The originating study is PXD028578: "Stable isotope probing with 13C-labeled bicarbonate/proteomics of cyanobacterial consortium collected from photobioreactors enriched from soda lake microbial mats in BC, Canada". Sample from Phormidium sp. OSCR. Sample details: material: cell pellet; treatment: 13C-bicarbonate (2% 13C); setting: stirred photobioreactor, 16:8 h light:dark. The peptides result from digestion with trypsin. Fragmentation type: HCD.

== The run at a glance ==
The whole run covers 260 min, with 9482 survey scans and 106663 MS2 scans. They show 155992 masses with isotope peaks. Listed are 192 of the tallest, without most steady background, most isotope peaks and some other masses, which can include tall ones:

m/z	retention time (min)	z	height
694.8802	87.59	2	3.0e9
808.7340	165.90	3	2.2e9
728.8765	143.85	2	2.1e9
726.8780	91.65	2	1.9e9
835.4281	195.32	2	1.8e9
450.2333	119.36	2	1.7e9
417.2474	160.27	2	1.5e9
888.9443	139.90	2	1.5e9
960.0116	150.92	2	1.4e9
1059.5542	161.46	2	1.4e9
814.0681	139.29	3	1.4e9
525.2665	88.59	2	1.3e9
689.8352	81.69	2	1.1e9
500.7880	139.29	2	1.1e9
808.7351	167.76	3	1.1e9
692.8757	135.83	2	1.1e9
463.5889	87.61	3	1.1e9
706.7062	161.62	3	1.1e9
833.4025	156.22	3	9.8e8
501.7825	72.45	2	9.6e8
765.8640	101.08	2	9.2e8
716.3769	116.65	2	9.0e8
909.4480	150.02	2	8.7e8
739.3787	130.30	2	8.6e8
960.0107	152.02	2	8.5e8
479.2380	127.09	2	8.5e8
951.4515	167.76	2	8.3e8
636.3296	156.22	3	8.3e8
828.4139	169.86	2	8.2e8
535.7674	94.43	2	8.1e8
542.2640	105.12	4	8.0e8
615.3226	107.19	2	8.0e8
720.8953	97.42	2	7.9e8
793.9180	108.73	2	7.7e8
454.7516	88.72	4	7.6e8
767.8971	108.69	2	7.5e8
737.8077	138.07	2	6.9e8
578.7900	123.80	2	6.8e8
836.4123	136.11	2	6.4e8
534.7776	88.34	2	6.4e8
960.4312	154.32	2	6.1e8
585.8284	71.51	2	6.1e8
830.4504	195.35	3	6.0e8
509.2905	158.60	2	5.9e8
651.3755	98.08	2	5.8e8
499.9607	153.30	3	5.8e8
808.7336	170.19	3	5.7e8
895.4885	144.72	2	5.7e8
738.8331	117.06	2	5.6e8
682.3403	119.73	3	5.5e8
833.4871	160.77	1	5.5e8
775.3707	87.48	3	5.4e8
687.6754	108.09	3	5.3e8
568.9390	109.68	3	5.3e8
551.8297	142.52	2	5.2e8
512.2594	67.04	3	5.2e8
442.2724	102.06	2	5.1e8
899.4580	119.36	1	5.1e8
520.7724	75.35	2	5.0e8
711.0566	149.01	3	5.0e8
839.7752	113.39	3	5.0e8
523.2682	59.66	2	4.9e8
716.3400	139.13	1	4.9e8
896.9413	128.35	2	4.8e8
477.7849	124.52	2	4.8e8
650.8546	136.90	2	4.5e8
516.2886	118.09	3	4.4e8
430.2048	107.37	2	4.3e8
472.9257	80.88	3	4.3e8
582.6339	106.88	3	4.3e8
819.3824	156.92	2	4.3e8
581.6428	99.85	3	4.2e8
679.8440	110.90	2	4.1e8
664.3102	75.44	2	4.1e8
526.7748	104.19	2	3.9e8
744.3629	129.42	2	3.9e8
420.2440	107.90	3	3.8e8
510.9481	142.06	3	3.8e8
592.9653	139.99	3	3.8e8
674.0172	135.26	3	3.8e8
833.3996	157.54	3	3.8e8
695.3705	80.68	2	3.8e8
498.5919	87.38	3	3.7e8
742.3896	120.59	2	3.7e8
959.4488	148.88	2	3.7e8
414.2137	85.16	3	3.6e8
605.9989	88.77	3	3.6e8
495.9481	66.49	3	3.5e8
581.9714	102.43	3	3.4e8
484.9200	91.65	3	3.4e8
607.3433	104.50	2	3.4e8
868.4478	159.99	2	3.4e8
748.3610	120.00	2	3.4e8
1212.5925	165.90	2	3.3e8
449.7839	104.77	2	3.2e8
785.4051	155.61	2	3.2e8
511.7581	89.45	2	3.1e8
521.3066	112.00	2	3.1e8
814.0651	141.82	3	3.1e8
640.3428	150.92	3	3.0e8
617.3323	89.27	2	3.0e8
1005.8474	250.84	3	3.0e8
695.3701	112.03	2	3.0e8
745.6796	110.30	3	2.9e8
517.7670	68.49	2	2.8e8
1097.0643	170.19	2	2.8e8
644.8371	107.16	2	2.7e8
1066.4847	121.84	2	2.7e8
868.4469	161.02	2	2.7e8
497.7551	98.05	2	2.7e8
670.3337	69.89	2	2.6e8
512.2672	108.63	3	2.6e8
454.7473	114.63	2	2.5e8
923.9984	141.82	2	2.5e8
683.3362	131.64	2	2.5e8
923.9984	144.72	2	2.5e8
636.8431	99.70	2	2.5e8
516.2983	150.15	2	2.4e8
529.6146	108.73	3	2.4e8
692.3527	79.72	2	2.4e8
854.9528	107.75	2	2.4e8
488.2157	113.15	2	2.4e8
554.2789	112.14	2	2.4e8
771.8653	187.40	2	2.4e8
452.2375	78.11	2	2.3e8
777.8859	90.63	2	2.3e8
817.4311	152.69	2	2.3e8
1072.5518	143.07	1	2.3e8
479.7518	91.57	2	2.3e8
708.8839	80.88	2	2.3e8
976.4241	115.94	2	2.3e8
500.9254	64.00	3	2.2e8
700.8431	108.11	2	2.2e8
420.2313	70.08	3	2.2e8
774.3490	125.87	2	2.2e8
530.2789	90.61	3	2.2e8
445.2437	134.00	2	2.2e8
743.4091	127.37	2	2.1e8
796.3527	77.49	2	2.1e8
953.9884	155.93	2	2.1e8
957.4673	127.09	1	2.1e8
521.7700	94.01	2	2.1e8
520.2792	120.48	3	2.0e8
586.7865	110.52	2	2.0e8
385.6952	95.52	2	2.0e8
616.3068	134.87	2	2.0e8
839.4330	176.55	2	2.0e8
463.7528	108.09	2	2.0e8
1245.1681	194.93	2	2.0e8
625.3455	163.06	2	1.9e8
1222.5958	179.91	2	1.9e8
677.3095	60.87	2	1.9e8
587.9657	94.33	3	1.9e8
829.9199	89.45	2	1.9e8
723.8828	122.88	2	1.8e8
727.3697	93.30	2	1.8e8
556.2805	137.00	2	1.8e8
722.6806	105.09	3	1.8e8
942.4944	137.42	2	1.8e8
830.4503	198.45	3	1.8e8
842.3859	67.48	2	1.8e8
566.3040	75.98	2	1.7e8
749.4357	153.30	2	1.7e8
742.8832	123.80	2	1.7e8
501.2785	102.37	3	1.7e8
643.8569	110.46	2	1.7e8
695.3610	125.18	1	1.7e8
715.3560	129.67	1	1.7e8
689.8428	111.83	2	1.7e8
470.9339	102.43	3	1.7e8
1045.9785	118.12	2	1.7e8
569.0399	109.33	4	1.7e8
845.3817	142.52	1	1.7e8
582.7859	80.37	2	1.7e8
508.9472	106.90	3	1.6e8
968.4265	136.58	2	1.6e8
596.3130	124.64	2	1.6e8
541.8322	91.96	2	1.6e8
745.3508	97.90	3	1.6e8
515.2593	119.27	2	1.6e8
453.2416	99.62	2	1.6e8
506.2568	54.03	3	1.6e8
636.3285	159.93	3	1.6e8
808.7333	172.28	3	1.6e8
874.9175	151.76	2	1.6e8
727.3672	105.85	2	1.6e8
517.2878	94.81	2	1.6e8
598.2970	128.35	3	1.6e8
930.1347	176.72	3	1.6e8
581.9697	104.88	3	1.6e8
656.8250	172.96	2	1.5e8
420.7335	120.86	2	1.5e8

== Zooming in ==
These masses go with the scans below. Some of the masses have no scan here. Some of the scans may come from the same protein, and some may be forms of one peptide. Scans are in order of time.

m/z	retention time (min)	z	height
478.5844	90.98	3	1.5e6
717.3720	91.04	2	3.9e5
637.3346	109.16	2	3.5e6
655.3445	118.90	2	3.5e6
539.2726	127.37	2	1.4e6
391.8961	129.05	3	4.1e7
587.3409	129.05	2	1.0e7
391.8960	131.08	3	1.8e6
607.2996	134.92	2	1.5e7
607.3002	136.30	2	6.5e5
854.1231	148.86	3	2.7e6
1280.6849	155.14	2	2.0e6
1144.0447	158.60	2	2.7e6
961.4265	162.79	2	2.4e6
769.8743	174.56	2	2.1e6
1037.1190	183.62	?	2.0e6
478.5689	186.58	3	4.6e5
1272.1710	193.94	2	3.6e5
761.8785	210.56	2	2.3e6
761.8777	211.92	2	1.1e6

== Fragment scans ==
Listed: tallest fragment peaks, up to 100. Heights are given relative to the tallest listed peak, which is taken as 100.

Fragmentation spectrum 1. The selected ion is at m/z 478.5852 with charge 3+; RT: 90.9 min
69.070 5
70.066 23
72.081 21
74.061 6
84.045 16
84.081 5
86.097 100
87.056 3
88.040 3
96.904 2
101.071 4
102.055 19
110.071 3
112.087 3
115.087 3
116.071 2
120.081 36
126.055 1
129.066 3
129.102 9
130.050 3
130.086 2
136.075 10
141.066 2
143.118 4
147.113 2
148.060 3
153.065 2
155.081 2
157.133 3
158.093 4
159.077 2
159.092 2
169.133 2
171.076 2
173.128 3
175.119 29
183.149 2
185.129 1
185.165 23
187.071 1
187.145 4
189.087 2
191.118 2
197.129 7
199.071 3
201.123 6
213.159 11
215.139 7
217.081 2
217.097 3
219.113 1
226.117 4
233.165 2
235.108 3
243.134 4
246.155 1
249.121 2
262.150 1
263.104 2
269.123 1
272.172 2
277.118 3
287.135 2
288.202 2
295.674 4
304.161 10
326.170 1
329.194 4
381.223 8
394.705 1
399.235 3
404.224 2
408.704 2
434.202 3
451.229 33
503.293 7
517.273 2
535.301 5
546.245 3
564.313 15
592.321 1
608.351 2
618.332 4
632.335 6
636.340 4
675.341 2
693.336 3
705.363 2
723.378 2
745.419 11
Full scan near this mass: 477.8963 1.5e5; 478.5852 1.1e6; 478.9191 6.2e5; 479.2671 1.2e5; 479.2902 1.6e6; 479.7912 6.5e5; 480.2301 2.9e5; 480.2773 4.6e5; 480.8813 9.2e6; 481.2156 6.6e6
Call: EIRPGTSEIFER, probability 99%
Fragment matches: 70.066 is immonium P; 74.061 is immonium T; 84.045 is immonium E-H2O; 86.097 is immonium L/I; 102.055 is a1; 112.087 is immonium R-NH3; 120.081 is immonium F; 141.066 is internal GT-H2O; 155.081 is internal PG; 158.093 is y1-NH3; 159.077 is internal GT; 171.076 is internal TS-H2O; 175.119 is y1; 189.087 is internal TS; 191.118 is b3-H2O++; 199.071 is internal SE-H2O; 215.139 is a2; 217.081 is internal SE; 226.117 is y3++; 243.134 is b2; 249.121 is internal FE-CO; 277.118 is internal FE; 287.135 is y2-NH3; 304.161 is y2; 381.223 is b3-H2O; 399.235 is b3; 434.202 is y3-NH3; 451.229 is y3; 535.301 is b5-H2O; 564.313 is y4; 636.340 is b6-H2O; 675.341 is y5-H2O; 723.378 is b7-H2O

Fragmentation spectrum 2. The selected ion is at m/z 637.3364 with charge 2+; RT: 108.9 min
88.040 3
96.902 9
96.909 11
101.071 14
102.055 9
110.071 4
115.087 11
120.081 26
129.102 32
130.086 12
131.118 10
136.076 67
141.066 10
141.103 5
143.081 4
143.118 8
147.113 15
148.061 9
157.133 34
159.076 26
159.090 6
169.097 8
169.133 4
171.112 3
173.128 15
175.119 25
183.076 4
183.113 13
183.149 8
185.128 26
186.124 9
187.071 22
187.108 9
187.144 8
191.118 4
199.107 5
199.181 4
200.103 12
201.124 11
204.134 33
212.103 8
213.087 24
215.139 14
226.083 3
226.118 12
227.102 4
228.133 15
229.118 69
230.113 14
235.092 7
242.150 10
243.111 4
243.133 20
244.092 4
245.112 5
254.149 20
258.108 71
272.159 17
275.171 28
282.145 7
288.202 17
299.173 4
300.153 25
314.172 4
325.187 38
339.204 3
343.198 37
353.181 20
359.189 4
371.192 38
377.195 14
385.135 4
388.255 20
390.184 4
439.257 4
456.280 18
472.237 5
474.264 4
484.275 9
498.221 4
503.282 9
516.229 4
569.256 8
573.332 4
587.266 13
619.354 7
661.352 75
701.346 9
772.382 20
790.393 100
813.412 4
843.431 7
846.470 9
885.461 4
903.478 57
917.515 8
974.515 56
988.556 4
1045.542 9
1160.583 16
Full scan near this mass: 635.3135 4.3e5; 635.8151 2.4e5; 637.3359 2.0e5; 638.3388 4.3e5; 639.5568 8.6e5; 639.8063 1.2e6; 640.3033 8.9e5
Call: LN[Deamidated]AAIEGTDLAGK, probability 99%
Fragment matches: 88.040 is immonium D; 102.055 is immonium E; 115.087 is internal AA-CO; 129.102 is y1-H2O; 130.086 is y1-NH3; 141.066 is internal GT-H2O; 143.081 is internal AA; 147.113 is y1; 157.133 is internal AI-CO; 159.076 is internal GT; 185.128 is internal AI; 186.124 is y2-H2O; 187.071 is internal N[Deamidated]A; 187.108 is y2-NH3; 201.124 is a2; 204.134 is y2; 215.139 is internal IE-CO; 229.118 is b2; 242.150 is internal LAG; 243.133 is internal IE; 258.108 is internal N[Deamidated]AA; 272.159 is a3; 275.171 is y3; 282.145 is b3-H2O; 300.153 is b3; 314.172 is internal AIE; 343.198 is a4; 353.181 is b4-H2O; 371.192 is b4; 388.255 is y4; 456.280 is a5; 484.275 is b5; 503.282 is y5; 661.352 is y7; 772.382 is y8-H2O; 790.393 is y8; 885.461 is y9-H2O; 903.478 is y9; 974.515 is y10; 1045.542 is y11; 1160.583 is y12

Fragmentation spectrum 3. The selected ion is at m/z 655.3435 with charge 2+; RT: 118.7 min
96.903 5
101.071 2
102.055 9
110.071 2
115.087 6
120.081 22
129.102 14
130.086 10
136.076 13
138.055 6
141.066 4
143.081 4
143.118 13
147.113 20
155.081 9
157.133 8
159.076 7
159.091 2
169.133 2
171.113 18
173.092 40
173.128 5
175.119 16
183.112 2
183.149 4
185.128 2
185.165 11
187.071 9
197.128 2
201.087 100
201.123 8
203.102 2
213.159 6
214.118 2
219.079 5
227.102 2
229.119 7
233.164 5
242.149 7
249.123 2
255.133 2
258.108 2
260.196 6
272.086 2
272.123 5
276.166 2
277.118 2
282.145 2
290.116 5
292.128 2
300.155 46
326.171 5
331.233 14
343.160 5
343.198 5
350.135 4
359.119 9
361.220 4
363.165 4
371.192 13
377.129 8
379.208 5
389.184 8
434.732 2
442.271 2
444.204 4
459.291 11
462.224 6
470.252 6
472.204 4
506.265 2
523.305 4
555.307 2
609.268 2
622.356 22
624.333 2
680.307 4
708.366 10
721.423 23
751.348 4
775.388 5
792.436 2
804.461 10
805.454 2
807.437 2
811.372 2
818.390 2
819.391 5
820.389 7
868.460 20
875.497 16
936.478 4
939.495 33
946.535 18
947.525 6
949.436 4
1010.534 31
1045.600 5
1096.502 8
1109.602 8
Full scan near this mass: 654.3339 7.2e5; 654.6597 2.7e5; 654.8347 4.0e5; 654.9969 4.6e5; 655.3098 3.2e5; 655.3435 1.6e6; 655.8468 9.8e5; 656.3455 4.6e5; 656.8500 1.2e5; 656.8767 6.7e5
Call: AEVAAM[Oxidation]VYQALK, probability 99%
Fragment matches: 101.071 is immonium Q; 102.055 is immonium E; 115.087 is internal AA-CO; 129.102 is y1-H2O; 130.086 is y1-NH3; 136.076 is immonium Y; 143.081 is internal AA; 143.118 is internal VA-CO; 147.113 is y1; 157.133 is internal AL-CO; 171.113 is internal VA; 173.092 is a2; 185.128 is internal AL; 201.087 is b2; 201.123 is internal EV-CO; 219.079 is internal AM[Oxidation]; 229.119 is internal EV; 242.149 is internal VAA; 260.196 is y2; 282.145 is b3-H2O; 290.116 is internal AAM[Oxidation]; 292.128 is internal YQ; 300.155 is b3; 331.233 is y3; 343.198 is a4; 363.165 is internal YQA; 371.192 is b4; 389.184 is internal VAAM[Oxidation]; 434.732 is y7++; 459.291 is y4; 470.252 is y8++; 523.305 is y10-CH4SO++; 555.307 is y10++; 622.356 is y5; 624.333 is b7-CH4SO; 721.423 is y6; 804.461 is y7-CH4SO; 868.460 is y7; 875.497 is y8-CH4SO; 939.495 is y8; 946.535 is y9-CH4SO; 1010.534 is y9; 1045.600 is y10-CH4SO; 1109.602 is y10

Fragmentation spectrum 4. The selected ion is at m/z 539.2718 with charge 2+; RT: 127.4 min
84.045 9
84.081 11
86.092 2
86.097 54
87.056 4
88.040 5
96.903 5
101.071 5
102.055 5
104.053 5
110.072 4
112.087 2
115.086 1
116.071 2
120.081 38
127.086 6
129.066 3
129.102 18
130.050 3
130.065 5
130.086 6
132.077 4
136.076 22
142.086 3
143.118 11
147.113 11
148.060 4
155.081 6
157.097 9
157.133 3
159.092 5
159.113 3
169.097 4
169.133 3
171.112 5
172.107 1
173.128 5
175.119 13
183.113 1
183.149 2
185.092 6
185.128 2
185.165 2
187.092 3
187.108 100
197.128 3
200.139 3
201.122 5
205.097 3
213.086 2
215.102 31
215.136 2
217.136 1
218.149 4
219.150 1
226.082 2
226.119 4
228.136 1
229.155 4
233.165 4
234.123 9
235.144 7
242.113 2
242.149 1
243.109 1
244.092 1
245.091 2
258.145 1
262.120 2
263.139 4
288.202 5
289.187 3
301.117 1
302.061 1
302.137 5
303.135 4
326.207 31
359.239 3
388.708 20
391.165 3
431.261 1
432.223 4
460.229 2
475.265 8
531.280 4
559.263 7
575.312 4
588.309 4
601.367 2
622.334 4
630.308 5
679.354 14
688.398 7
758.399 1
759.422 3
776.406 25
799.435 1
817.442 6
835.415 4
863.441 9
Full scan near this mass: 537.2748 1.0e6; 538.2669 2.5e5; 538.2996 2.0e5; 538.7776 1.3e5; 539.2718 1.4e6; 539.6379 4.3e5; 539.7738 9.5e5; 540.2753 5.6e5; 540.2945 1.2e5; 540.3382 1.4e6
Call: DVSPGFWAAK, probability 99%
Fragment matches: 84.081 is immonium K-NH3; 88.040 is a1; 120.081 is immonium F; 127.086 is internal PG-CO; 129.102 is y1-H2O; 130.086 is y1-NH3; 147.113 is y1; 155.081 is internal PG; 157.097 is internal SP-CO; 159.092 is immonium W; 185.092 is internal SP; 187.108 is a2; 200.139 is y2-H2O; 201.122 is y2-NH3; 205.097 is internal GF; 215.102 is b2; 218.149 is y2; 242.113 is internal SPG; 289.187 is y3; 302.137 is b3; 388.708 is y7++; 432.223 is y8++; 475.265 is y4; 559.263 is internal PGFWA; 622.334 is y5; 679.354 is y6; 776.406 is y7; 863.441 is y8

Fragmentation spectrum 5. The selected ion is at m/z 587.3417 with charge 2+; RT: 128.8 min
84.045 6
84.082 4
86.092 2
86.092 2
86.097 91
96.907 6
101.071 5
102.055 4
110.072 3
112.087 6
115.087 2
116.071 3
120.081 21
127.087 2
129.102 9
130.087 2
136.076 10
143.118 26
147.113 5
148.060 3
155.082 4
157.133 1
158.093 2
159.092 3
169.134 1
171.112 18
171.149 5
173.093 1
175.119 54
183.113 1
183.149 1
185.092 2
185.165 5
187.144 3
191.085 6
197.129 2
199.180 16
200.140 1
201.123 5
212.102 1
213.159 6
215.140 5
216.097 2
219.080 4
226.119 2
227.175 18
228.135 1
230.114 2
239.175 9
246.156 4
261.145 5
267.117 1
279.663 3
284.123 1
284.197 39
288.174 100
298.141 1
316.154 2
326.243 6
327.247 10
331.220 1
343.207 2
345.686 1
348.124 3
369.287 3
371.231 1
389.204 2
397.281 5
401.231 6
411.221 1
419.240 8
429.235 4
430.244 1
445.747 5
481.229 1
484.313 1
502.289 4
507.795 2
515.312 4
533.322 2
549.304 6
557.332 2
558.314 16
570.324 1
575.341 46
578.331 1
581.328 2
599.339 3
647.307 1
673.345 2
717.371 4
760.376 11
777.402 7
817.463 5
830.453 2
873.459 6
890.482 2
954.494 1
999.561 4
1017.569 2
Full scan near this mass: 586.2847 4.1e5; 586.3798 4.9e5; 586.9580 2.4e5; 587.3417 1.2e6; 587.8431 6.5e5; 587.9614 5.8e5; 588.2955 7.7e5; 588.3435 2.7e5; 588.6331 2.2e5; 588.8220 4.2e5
Call: GLLLSDPFRR, probability 99%
Fragment matches: 86.097 is immonium L/I; 112.087 is immonium R-NH3; 120.081 is immonium F; 143.118 is a2; 158.093 is y1-NH3; 171.112 is b2; 175.119 is y1; 183.113 is internal LS-H2O; 199.180 is internal LL-CO; 201.123 is internal LS; 227.175 is internal LL; 284.197 is b3; 331.220 is y2; 345.686 is y5++; 369.287 is a4; 389.204 is y6++; 397.281 is b4; 401.231 is internal PFR; 429.235 is internal LLSD; 445.747 is y7++; 484.313 is b5; 502.289 is y8++; 557.332 is y4-H2O; 558.314 is y4-NH3; 575.341 is y4; 578.331 is precursor-H2O++; 581.328 is b6-H2O; 599.339 is b6; 673.345 is y5-NH3; 760.376 is y6-NH3; 777.402 is y6; 873.459 is y7-NH3; 890.482 is y7; 999.561 is b9

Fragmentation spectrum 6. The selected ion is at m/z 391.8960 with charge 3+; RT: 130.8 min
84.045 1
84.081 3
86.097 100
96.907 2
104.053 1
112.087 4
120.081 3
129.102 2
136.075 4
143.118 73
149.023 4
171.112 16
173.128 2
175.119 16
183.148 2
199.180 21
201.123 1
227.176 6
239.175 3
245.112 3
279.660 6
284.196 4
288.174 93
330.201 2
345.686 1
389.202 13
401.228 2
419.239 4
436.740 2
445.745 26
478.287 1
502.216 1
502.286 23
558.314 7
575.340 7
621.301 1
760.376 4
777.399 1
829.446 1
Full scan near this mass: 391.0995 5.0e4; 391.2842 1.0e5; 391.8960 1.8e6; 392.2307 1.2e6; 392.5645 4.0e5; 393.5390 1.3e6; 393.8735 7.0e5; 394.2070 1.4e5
The same neutral mass as scan 5, at another charge, but 2 min later. Recurring here: scan 5's b3, y1, y4, y5++, y6, y6++, y7++ and y8++.
Call: GLLLSDPFRR, probability 99%
Fragment matches: 86.097 is immonium L/I; 112.087 is immonium R-NH3; 120.081 is immonium F; 143.118 is a2; 171.112 is b2; 173.128 is internal LS-CO; 175.119 is y1; 199.180 is internal LL-CO; 201.123 is internal LS; 227.176 is internal LL; 279.660 is y4-NH3++; 284.196 is b3; 288.174 is y4++; 345.686 is y5++; 389.202 is y6++; 401.228 is internal PFR; 436.740 is y7-H2O++; 445.745 is y7++; 478.287 is y3; 502.286 is y8++; 558.314 is y4-NH3; 575.340 is y4; 760.376 is y6-NH3; 777.399 is y6

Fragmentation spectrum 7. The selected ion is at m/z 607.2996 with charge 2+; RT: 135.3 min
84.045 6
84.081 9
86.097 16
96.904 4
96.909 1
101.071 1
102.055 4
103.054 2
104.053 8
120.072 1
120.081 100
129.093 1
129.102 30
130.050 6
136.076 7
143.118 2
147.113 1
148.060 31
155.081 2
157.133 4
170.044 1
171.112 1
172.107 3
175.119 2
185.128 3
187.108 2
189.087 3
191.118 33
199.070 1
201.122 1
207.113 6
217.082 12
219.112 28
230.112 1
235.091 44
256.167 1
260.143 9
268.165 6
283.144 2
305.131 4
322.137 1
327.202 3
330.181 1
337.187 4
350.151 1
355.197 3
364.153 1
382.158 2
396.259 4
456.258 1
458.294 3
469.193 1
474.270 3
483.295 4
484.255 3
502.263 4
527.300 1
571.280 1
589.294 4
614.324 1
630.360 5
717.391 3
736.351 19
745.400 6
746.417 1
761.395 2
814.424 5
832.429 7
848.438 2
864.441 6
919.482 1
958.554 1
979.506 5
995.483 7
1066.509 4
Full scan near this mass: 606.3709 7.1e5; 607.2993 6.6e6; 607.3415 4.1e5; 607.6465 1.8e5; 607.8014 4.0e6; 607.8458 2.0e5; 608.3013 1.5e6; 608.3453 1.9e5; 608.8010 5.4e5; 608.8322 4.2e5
Call: FAMKPGLSFSE, probability 99%
Fragment matches: 84.045 is immonium E-H2O; 84.081 is immonium K-NH3; 86.097 is immonium L/I; 102.055 is immonium E; 104.053 is immonium M; 120.081 is immonium F; 130.050 is y1-H2O; 143.118 is internal GL-CO; 148.060 is y1; 155.081 is internal PG; 171.112 is internal GL; 191.118 is a2; 201.122 is internal LS; 217.082 is y2-H2O; 219.112 is b2; 235.091 is y2; 260.143 is internal MK; 268.165 is internal PGL; 322.137 is internal SFS; 350.151 is b3; 355.197 is internal PGLS; 364.153 is y3-H2O; 382.158 is y3; 396.259 is internal KPGL; 469.193 is y4; 502.263 is internal PGLSF; 589.294 is internal PGLSFS; 736.351 is y7; 745.400 is b7; 814.424 is b8-H2O; 832.429 is b8; 864.441 is y8; 979.506 is b9; 995.483 is y9; 1066.509 is y10

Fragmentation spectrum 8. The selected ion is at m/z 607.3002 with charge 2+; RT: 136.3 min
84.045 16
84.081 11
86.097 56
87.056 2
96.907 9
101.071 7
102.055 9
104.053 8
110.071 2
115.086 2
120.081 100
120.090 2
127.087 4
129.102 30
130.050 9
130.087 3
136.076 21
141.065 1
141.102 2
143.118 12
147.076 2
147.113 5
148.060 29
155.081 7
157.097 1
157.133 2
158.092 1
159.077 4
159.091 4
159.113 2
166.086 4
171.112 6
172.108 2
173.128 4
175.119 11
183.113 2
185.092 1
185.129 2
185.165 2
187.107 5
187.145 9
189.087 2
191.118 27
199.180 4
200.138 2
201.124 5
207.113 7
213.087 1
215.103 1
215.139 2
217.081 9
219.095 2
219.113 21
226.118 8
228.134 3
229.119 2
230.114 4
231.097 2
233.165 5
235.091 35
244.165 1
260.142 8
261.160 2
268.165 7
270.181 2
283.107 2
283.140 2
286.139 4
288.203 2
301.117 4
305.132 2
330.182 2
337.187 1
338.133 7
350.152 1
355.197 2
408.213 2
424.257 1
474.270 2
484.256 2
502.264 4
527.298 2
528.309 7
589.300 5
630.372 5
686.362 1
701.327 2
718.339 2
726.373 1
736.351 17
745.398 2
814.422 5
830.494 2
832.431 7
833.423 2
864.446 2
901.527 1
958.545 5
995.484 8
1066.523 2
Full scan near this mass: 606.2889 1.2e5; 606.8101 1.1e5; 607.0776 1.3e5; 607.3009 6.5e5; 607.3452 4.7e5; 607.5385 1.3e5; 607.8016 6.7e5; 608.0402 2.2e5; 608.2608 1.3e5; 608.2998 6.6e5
The same precursor as scan 7. The peaks in common include that scan's b3, b7, b8, y1, y2, y7, y8 and y9.
Call: FAMKPGLSFSE, probability 99%
Fragment matches: 84.045 is immonium E-H2O; 84.081 is immonium K-NH3; 86.097 is immonium L/I; 102.055 is immonium E; 104.053 is immonium M; 120.081 is immonium F; 127.087 is internal PG-CO; 130.050 is y1-H2O; 143.118 is internal GL-CO; 148.060 is y1; 155.081 is internal PG; 171.112 is internal GL; 173.128 is internal LS-CO; 183.113 is internal LS-H2O; 191.118 is a2; 201.124 is internal LS; 217.081 is y2-H2O; 219.113 is b2; 235.091 is y2; 260.142 is internal MK; 268.165 is internal PGL; 350.152 is b3; 355.197 is internal PGLS; 408.213 is b8-NH3++; 502.264 is internal PGLSF; 589.300 is internal PGLSFS; 718.339 is y7-H2O; 736.351 is y7; 745.398 is b7; 814.422 is b8-H2O; 832.431 is b8; 864.446 is y8; 995.484 is y9; 1066.523 is b10

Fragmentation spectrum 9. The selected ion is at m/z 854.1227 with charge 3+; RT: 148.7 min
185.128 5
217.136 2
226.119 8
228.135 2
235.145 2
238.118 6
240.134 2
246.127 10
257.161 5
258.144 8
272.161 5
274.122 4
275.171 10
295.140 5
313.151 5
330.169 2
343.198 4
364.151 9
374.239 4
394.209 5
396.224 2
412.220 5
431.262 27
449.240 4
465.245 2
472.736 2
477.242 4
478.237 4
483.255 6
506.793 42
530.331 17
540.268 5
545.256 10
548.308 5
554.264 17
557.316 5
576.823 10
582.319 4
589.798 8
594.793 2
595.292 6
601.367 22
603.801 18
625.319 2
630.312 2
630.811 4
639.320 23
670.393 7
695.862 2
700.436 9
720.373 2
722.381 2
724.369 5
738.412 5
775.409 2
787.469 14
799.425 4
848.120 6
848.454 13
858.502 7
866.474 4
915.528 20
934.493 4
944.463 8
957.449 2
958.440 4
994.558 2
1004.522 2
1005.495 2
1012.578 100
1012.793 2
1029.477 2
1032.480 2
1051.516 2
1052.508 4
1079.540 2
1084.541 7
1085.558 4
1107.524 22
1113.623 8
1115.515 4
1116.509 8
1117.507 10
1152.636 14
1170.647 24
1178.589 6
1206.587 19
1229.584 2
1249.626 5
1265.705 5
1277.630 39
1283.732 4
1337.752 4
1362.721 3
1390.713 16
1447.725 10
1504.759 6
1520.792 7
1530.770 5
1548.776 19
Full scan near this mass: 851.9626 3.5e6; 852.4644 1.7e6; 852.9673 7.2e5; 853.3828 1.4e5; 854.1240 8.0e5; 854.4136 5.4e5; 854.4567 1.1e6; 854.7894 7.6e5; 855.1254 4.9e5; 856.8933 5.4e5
Call: C[Carbamidomethyl]LNGLRETYVALGTPGASVAVGVQK, probability 99%
Fragment matches: 185.128 is internal AL; 226.119 is internal PGA; 228.135 is internal LN; 246.127 is a2; 257.161 is y2-H2O; 258.144 is y2-NH3; 272.161 is internal LGT; 274.122 is b2; 275.171 is y2; 313.151 is internal GTPG; 343.198 is internal ALGT; 374.239 is y3; 412.220 is internal PGASV; 431.262 is y4; 472.736 is b8++; 483.255 is internal PGASVA; 506.793 is y11++; 530.331 is y5; 545.256 is b9-H2O++; 548.308 is y12-H2O++; 554.264 is b9++; 557.316 is y12++; 576.823 is y13-H2O++; 594.793 is b10-H2O++; 595.292 is b10-NH3++; 601.367 is y6; 603.801 is b10++; 630.312 is b11-H2O++; 630.811 is b11-NH3++; 639.320 is b11++; 695.862 is b12++; 700.436 is y7; 724.369 is b13++; 787.469 is y8; 848.120 is precursor-H2O+++; 848.454 is precursor-NH3+++; 858.502 is y9; 915.528 is y10; 944.463 is b8; 994.558 is y11-H2O; 1012.578 is y11; 1085.558 is b22-NH3++; 1107.524 is b9; 1113.623 is y12; 1152.636 is y13-H2O; 1170.647 is y13; 1206.587 is b10; 1277.630 is b11; 1283.732 is y14; 1337.752 is y15-NH3; 1362.721 is a12; 1390.713 is b12; 1447.725 is b13; 1520.792 is a14; 1530.770 is b14-H2O; 1548.776 is b14

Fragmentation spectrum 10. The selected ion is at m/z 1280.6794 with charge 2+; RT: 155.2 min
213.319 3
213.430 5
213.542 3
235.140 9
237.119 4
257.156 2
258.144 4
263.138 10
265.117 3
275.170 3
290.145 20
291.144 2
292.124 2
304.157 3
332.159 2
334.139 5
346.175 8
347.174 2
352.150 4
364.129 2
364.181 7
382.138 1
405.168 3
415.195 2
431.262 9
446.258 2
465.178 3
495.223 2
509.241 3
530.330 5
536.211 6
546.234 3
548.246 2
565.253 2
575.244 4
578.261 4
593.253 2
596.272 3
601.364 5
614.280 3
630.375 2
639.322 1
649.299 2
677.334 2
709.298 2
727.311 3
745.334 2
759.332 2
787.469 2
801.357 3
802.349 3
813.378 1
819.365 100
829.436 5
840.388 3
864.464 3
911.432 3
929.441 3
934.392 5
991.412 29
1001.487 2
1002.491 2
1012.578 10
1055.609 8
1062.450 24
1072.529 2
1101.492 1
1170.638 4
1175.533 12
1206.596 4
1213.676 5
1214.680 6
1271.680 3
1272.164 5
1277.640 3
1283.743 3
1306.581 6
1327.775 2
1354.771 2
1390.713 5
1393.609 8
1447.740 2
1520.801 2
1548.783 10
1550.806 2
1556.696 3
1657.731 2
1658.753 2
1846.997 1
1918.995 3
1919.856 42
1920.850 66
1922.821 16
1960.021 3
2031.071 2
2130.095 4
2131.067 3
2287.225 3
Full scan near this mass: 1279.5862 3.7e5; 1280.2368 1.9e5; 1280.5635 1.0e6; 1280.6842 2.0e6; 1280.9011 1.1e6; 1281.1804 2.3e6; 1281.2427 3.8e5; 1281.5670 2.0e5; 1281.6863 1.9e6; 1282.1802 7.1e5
Same neutral mass as scan 9, at another charge, but 6 min later. Shared peaks include scan 9's y2, y4, y5, y6, y8, y11, y13 and y14.
Call: C[Carbamidomethyl]LNGLRETYVALGTPGASVAVGVQK, probability 90%
Fragment matches: 258.144 is y2-NH3; 275.170 is y2; 431.262 is y4; 530.330 is y5; 601.364 is y6; 787.469 is y8; 1012.578 is y11; 1170.638 is y13; 1206.596 is b10; 1271.680 is precursor-H2O++; 1272.164 is precursor-NH3++; 1277.640 is b11; 1283.743 is y14; 1354.771 is y15; 1390.713 is b12; 1447.740 is b13; 1548.783 is b14; 1846.997 is y19; 1960.021 is b19; 2130.095 is b21; 2287.225 is y23

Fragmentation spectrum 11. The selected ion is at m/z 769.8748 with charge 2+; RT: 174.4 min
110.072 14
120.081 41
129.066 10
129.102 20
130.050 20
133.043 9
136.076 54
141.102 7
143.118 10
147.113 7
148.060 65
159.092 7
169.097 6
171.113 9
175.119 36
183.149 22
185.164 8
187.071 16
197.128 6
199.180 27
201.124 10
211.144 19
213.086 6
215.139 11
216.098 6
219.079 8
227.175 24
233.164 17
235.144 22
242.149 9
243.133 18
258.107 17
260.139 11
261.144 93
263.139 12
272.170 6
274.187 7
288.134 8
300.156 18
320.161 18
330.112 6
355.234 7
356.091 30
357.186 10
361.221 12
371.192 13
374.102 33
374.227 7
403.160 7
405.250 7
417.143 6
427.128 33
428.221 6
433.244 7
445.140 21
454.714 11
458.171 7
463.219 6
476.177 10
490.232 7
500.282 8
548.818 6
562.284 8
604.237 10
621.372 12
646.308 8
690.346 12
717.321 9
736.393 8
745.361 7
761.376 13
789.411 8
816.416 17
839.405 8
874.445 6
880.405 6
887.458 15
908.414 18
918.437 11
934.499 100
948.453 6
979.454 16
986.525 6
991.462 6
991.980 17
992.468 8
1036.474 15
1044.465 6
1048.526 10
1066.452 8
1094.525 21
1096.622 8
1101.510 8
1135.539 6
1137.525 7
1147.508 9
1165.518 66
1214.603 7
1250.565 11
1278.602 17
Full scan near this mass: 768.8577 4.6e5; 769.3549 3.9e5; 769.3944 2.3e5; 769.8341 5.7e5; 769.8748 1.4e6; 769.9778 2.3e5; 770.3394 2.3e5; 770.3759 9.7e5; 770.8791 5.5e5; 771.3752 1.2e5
Call: VYGLEQAM[Oxidation]AGELLE, probability 99%
Fragment matches: 130.050 is y1-H2O; 136.076 is immonium Y; 148.060 is y1; 235.144 is a2; 243.133 is y2-H2O; 258.107 is internal AGE; 261.144 is y2; 263.139 is b2; 300.156 is internal GLE; 320.161 is b3; 371.192 is internal LEQ; 374.227 is y3; 405.250 is a4; 433.244 is b4; 463.219 is internal YGLE; 476.177 is internal EQAM[Oxidation]; 562.284 is b5; 690.346 is b6; 761.376 is b7; 908.414 is b8; 979.454 is b9; 1036.474 is b10; 1137.525 is a11; 1147.508 is b11-H2O; 1165.518 is b11; 1214.603 is b12-CH4SO; 1278.602 is b12

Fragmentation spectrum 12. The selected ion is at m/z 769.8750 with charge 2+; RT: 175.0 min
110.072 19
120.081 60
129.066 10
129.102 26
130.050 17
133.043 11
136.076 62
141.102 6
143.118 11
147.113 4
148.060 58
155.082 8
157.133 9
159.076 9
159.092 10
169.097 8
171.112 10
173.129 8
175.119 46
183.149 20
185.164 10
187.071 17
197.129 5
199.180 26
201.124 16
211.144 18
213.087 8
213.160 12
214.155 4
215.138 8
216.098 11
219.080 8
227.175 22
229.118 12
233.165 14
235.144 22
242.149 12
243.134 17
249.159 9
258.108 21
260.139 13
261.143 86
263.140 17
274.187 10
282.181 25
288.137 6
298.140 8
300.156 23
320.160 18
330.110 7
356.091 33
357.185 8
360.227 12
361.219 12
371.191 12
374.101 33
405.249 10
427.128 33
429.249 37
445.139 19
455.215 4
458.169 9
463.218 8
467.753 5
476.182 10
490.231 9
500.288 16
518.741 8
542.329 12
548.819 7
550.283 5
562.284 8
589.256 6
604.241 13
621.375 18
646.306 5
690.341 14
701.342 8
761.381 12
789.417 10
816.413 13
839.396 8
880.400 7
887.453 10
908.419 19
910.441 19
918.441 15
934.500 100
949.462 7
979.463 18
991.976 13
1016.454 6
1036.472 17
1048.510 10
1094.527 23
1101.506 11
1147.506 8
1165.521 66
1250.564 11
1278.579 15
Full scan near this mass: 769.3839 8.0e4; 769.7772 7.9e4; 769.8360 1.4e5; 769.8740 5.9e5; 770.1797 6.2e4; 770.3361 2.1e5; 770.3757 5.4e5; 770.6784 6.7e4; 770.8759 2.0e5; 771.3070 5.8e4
The same precursor as scan 11. Recurring here: scan 11's b7, b8, b9, b10, b11, b12, y1 and y2.
Call: VYGLEQAM[Oxidation]AGELLE, probability 99%
Fragment matches: 130.050 is y1-H2O; 136.076 is immonium Y; 148.060 is y1; 235.144 is a2; 243.134 is y2-H2O; 258.108 is internal AGE; 261.143 is y2; 263.140 is b2; 300.156 is internal GLE; 320.160 is b3; 371.191 is internal LEQ; 463.218 is internal YGLE; 476.182 is internal EQAM[Oxidation]; 562.284 is b5; 690.341 is b6; 761.381 is b7; 908.419 is b8; 979.463 is b9; 1036.472 is b10; 1147.506 is b11-H2O; 1165.521 is b11; 1278.579 is b12

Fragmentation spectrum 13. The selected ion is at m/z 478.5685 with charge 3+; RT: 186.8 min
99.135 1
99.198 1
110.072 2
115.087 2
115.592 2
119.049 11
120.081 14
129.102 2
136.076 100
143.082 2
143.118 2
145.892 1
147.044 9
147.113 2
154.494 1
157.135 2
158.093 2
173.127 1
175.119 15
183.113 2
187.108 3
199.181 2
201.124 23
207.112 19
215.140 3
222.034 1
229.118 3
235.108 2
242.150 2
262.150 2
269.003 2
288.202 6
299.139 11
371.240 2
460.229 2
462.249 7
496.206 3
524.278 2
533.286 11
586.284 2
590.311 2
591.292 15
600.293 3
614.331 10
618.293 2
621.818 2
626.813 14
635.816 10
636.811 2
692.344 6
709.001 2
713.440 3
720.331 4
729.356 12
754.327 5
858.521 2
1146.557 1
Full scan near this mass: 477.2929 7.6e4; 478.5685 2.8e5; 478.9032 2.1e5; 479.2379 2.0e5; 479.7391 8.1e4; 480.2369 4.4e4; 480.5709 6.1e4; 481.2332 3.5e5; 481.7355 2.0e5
Call: unidentified

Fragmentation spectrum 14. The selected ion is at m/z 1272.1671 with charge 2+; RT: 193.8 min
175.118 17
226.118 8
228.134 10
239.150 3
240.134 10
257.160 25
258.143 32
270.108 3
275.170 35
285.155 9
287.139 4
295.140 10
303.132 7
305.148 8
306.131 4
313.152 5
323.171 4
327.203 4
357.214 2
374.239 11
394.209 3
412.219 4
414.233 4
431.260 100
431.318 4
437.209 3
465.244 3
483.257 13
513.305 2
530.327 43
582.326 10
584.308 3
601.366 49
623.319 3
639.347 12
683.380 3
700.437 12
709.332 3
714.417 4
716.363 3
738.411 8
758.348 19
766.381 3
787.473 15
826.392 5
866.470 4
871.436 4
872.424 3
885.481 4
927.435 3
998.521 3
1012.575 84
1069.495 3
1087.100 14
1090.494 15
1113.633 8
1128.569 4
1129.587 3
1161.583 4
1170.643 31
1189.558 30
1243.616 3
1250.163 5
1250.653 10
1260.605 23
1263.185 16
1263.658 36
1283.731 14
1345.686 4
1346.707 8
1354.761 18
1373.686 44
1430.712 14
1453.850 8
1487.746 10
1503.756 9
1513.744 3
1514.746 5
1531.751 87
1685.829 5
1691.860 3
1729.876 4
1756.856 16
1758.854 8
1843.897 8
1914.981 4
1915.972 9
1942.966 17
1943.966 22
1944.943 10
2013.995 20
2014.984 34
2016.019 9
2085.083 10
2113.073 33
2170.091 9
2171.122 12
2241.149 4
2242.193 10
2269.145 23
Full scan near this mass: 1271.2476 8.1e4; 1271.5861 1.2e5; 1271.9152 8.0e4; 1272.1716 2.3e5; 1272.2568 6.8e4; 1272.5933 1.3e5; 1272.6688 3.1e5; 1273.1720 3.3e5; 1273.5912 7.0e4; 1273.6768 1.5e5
Relative to scan 10, the neutral mass is about 17.02 Da lighter. The peaks in common include that scan's y4, y5, y6, y8, y11, y13, y14 and y15. Shifted by that mass: scan 10's b10 to 1189.558, b11 to 1260.605, b12 to 1373.686, b13 to 1430.712, b14 to 1531.751.
Call: C[Carbamidomethyl]LN[Ammonia-loss]GLRETYVALGTPGASVAVGVQK, probability 70%
Fragment matches: 226.118 is internal PGA; 228.134 is internal VQ; 257.160 is y2-H2O; 258.143 is y2-NH3; 275.170 is y2; 285.155 is internal GVQ; 313.152 is internal GTPG; 327.203 is internal VAVG; 357.214 is y3-NH3; 374.239 is y3; 412.219 is internal PGASV; 414.233 is y4-NH3; 431.260 is y4; 483.257 is internal PGASVA; 513.305 is y5-NH3; 530.327 is y5; 601.366 is y6; 700.437 is y7; 766.381 is b14++; 787.473 is y8; 826.392 is b7; 927.435 is b8; 1012.575 is y11; 1087.100 is y22++; 1090.494 is b9; 1113.633 is y12; 1170.643 is y13; 1189.558 is b10; 1260.605 is b11; 1263.658 is precursor-NH3++; 1283.731 is y14; 1345.686 is a12; 1354.761 is y15; 1373.686 is b12; 1430.712 is b13; 1453.850 is y16; 1503.756 is a14; 1513.744 is b14-H2O; 1514.746 is b14-NH3; 1531.751 is b14; 1685.829 is b16; 1756.856 is b17; 1843.897 is b18; 1914.981 is a19; 1942.966 is b19; 1943.966 is b19 13C; 2013.995 is b20; 2014.984 is b20 13C; 2085.083 is a21; 2113.073 is b21; 2170.091 is b22; 2269.145 is b23

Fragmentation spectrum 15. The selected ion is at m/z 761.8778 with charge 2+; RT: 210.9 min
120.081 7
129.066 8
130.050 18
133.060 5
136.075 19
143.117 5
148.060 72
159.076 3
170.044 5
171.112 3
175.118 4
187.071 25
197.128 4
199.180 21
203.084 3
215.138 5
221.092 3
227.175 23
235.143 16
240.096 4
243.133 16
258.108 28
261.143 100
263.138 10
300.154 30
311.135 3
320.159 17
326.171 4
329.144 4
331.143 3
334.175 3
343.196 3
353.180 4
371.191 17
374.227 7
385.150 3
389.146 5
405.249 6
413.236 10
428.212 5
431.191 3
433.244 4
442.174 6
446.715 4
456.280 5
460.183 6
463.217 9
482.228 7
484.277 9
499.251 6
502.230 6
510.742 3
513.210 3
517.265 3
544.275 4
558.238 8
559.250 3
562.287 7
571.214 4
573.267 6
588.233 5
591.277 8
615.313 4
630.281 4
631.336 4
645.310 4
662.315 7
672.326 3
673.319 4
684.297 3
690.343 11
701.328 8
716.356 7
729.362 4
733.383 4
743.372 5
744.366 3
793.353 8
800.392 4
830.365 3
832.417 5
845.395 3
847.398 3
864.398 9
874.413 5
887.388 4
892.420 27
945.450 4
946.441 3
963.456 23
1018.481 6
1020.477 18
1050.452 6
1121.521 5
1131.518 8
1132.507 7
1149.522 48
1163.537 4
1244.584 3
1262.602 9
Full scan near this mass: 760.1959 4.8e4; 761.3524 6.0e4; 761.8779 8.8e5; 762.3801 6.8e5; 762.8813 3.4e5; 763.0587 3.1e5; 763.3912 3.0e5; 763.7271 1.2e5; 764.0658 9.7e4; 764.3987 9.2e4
Relative to scan 11, this peptide measures about 15.99 Da lighter. Recurring here: that scan's b2, b3, b4, b5, b6, y1, y2 and y3. Shifted by that mass: scan 11's b8 to 892.420, b9 to 963.456, b10 to 1020.477, b11 to 1149.522, b12 to 1262.602.
Call: VYGLEQAMAGELLE, probability 99%
Fragment matches: 129.066 is internal AG; 130.050 is y1-H2O; 136.075 is immonium Y; 143.117 is internal GL-CO; 148.060 is y1; 159.076 is internal GE-CO; 171.112 is internal GL; 187.071 is internal GE; 199.180 is internal LL-CO; 203.084 is internal AM; 221.092 is internal YG; 227.175 is internal LL; 235.143 is a2; 240.096 is internal EQ-H2O; 243.133 is y2-H2O; 258.108 is internal EQ; 261.143 is y2; 263.138 is b2; 300.154 is internal GLE; 311.135 is internal EQA-H2O; 320.159 is b3; 329.144 is internal EQA; 331.143 is internal QAM; 334.175 is internal YGL; 353.180 is internal LEQ-H2O; 371.191 is internal LEQ; 374.227 is y3; 389.146 is internal MAGE; 405.249 is a4; 413.236 is internal GELL; 428.212 is internal GLEQ; 433.244 is b4; 460.183 is internal EQAM; 463.217 is internal YGLE; 544.275 is b5-H2O; 562.287 is b5; 672.326 is b6-H2O; 673.319 is b6-NH3; 690.343 is b6; 743.372 is b7-H2O; 874.413 is b8-H2O; 892.420 is b8; 945.450 is b9-H2O; 963.456 is b9; 1020.477 is b10; 1121.521 is a11; 1131.518 is b11-H2O; 1149.522 is b11; 1244.584 is b12-H2O; 1262.602 is b12

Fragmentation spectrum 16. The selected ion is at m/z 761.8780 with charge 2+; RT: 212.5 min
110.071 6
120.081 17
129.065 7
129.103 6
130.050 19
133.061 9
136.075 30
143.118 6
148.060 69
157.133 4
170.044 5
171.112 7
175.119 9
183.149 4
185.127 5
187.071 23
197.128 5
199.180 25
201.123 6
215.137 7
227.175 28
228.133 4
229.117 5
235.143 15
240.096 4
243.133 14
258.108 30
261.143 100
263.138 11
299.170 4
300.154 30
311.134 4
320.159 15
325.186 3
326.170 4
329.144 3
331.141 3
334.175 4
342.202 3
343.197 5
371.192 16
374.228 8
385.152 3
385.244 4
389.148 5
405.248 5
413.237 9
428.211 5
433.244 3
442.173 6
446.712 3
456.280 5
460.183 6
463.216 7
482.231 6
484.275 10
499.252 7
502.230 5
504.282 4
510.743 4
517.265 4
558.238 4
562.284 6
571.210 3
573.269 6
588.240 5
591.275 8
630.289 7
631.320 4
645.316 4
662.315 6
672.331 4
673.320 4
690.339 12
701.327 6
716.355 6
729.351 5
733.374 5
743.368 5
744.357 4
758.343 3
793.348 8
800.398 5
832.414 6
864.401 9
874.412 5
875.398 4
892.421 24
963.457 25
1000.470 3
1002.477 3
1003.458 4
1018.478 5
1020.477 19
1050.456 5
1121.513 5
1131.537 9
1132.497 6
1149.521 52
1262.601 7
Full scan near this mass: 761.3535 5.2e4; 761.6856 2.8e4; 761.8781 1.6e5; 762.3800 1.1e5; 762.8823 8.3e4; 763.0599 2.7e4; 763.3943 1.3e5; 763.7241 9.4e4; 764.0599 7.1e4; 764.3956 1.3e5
Same precursor as scan 15, but 2 min later. Recurring here: that scan's b8, b9, b10, b11, b12, y1, y2 and y3.
Call: VYGLEQAMAGELLE, probability 99%
Fragment matches: 129.065 is internal AG; 130.050 is y1-H2O; 136.075 is immonium Y; 143.118 is internal GL-CO; 148.060 is y1; 171.112 is internal GL; 187.071 is internal GE; 199.180 is internal LL-CO; 227.175 is internal LL; 235.143 is a2; 240.096 is internal EQ-H2O; 243.133 is y2-H2O; 258.108 is internal EQ; 261.143 is y2; 263.138 is b2; 300.154 is internal GLE; 311.134 is internal EQA-H2O; 320.159 is b3; 329.144 is internal EQA; 331.141 is internal QAM; 334.175 is internal YGL; 371.192 is internal LEQ; 374.228 is y3; 389.148 is internal MAGE; 405.248 is a4; 413.237 is internal GELL; 428.211 is internal GLEQ; 433.244 is b4; 460.183 is internal EQAM; 463.216 is internal YGLE; 562.284 is b5; 672.331 is b6-H2O; 673.320 is b6-NH3; 690.339 is b6; 743.368 is b7-H2O; 744.357 is b7-NH3; 874.412 is b8-H2O; 875.398 is b8-NH3; 892.421 is b8; 963.457 is b9; 1003.458 is b10-NH3; 1020.477 is b10; 1132.497 is b11-NH3; 1149.521 is b11; 1262.601 is b12

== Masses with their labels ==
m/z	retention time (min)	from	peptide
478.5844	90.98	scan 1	EIRPGTSEIFER
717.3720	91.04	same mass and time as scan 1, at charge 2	EIRPGTSEIFER
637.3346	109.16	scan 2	LN[Deamidated]AAIEGTDLAGK
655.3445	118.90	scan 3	AEVAAM[Oxidation]VYQALK
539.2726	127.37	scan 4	DVSPGFWAAK
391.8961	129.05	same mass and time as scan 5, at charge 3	GLLLSDPFRR
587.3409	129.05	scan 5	GLLLSDPFRR
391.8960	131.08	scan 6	GLLLSDPFRR
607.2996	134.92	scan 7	FAMKPGLSFSE
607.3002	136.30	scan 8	FAMKPGLSFSE
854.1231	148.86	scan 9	C[Carbamidomethyl]LNGLRETYVALGTPGASVAVGVQK
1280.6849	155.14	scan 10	C[Carbamidomethyl]LNGLRETYVALGTPGASVAVGVQK
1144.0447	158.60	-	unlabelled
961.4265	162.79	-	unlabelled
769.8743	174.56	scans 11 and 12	VYGLEQAM[Oxidation]AGELLE
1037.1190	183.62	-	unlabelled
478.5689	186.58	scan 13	unlabelled
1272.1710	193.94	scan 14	C[Carbamidomethyl]LN[Ammonia-loss]GLRETYVALGTPGASVAVGVQK (uncertain)
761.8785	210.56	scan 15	VYGLEQAMAGELLE
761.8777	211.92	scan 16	VYGLEQAMAGELLE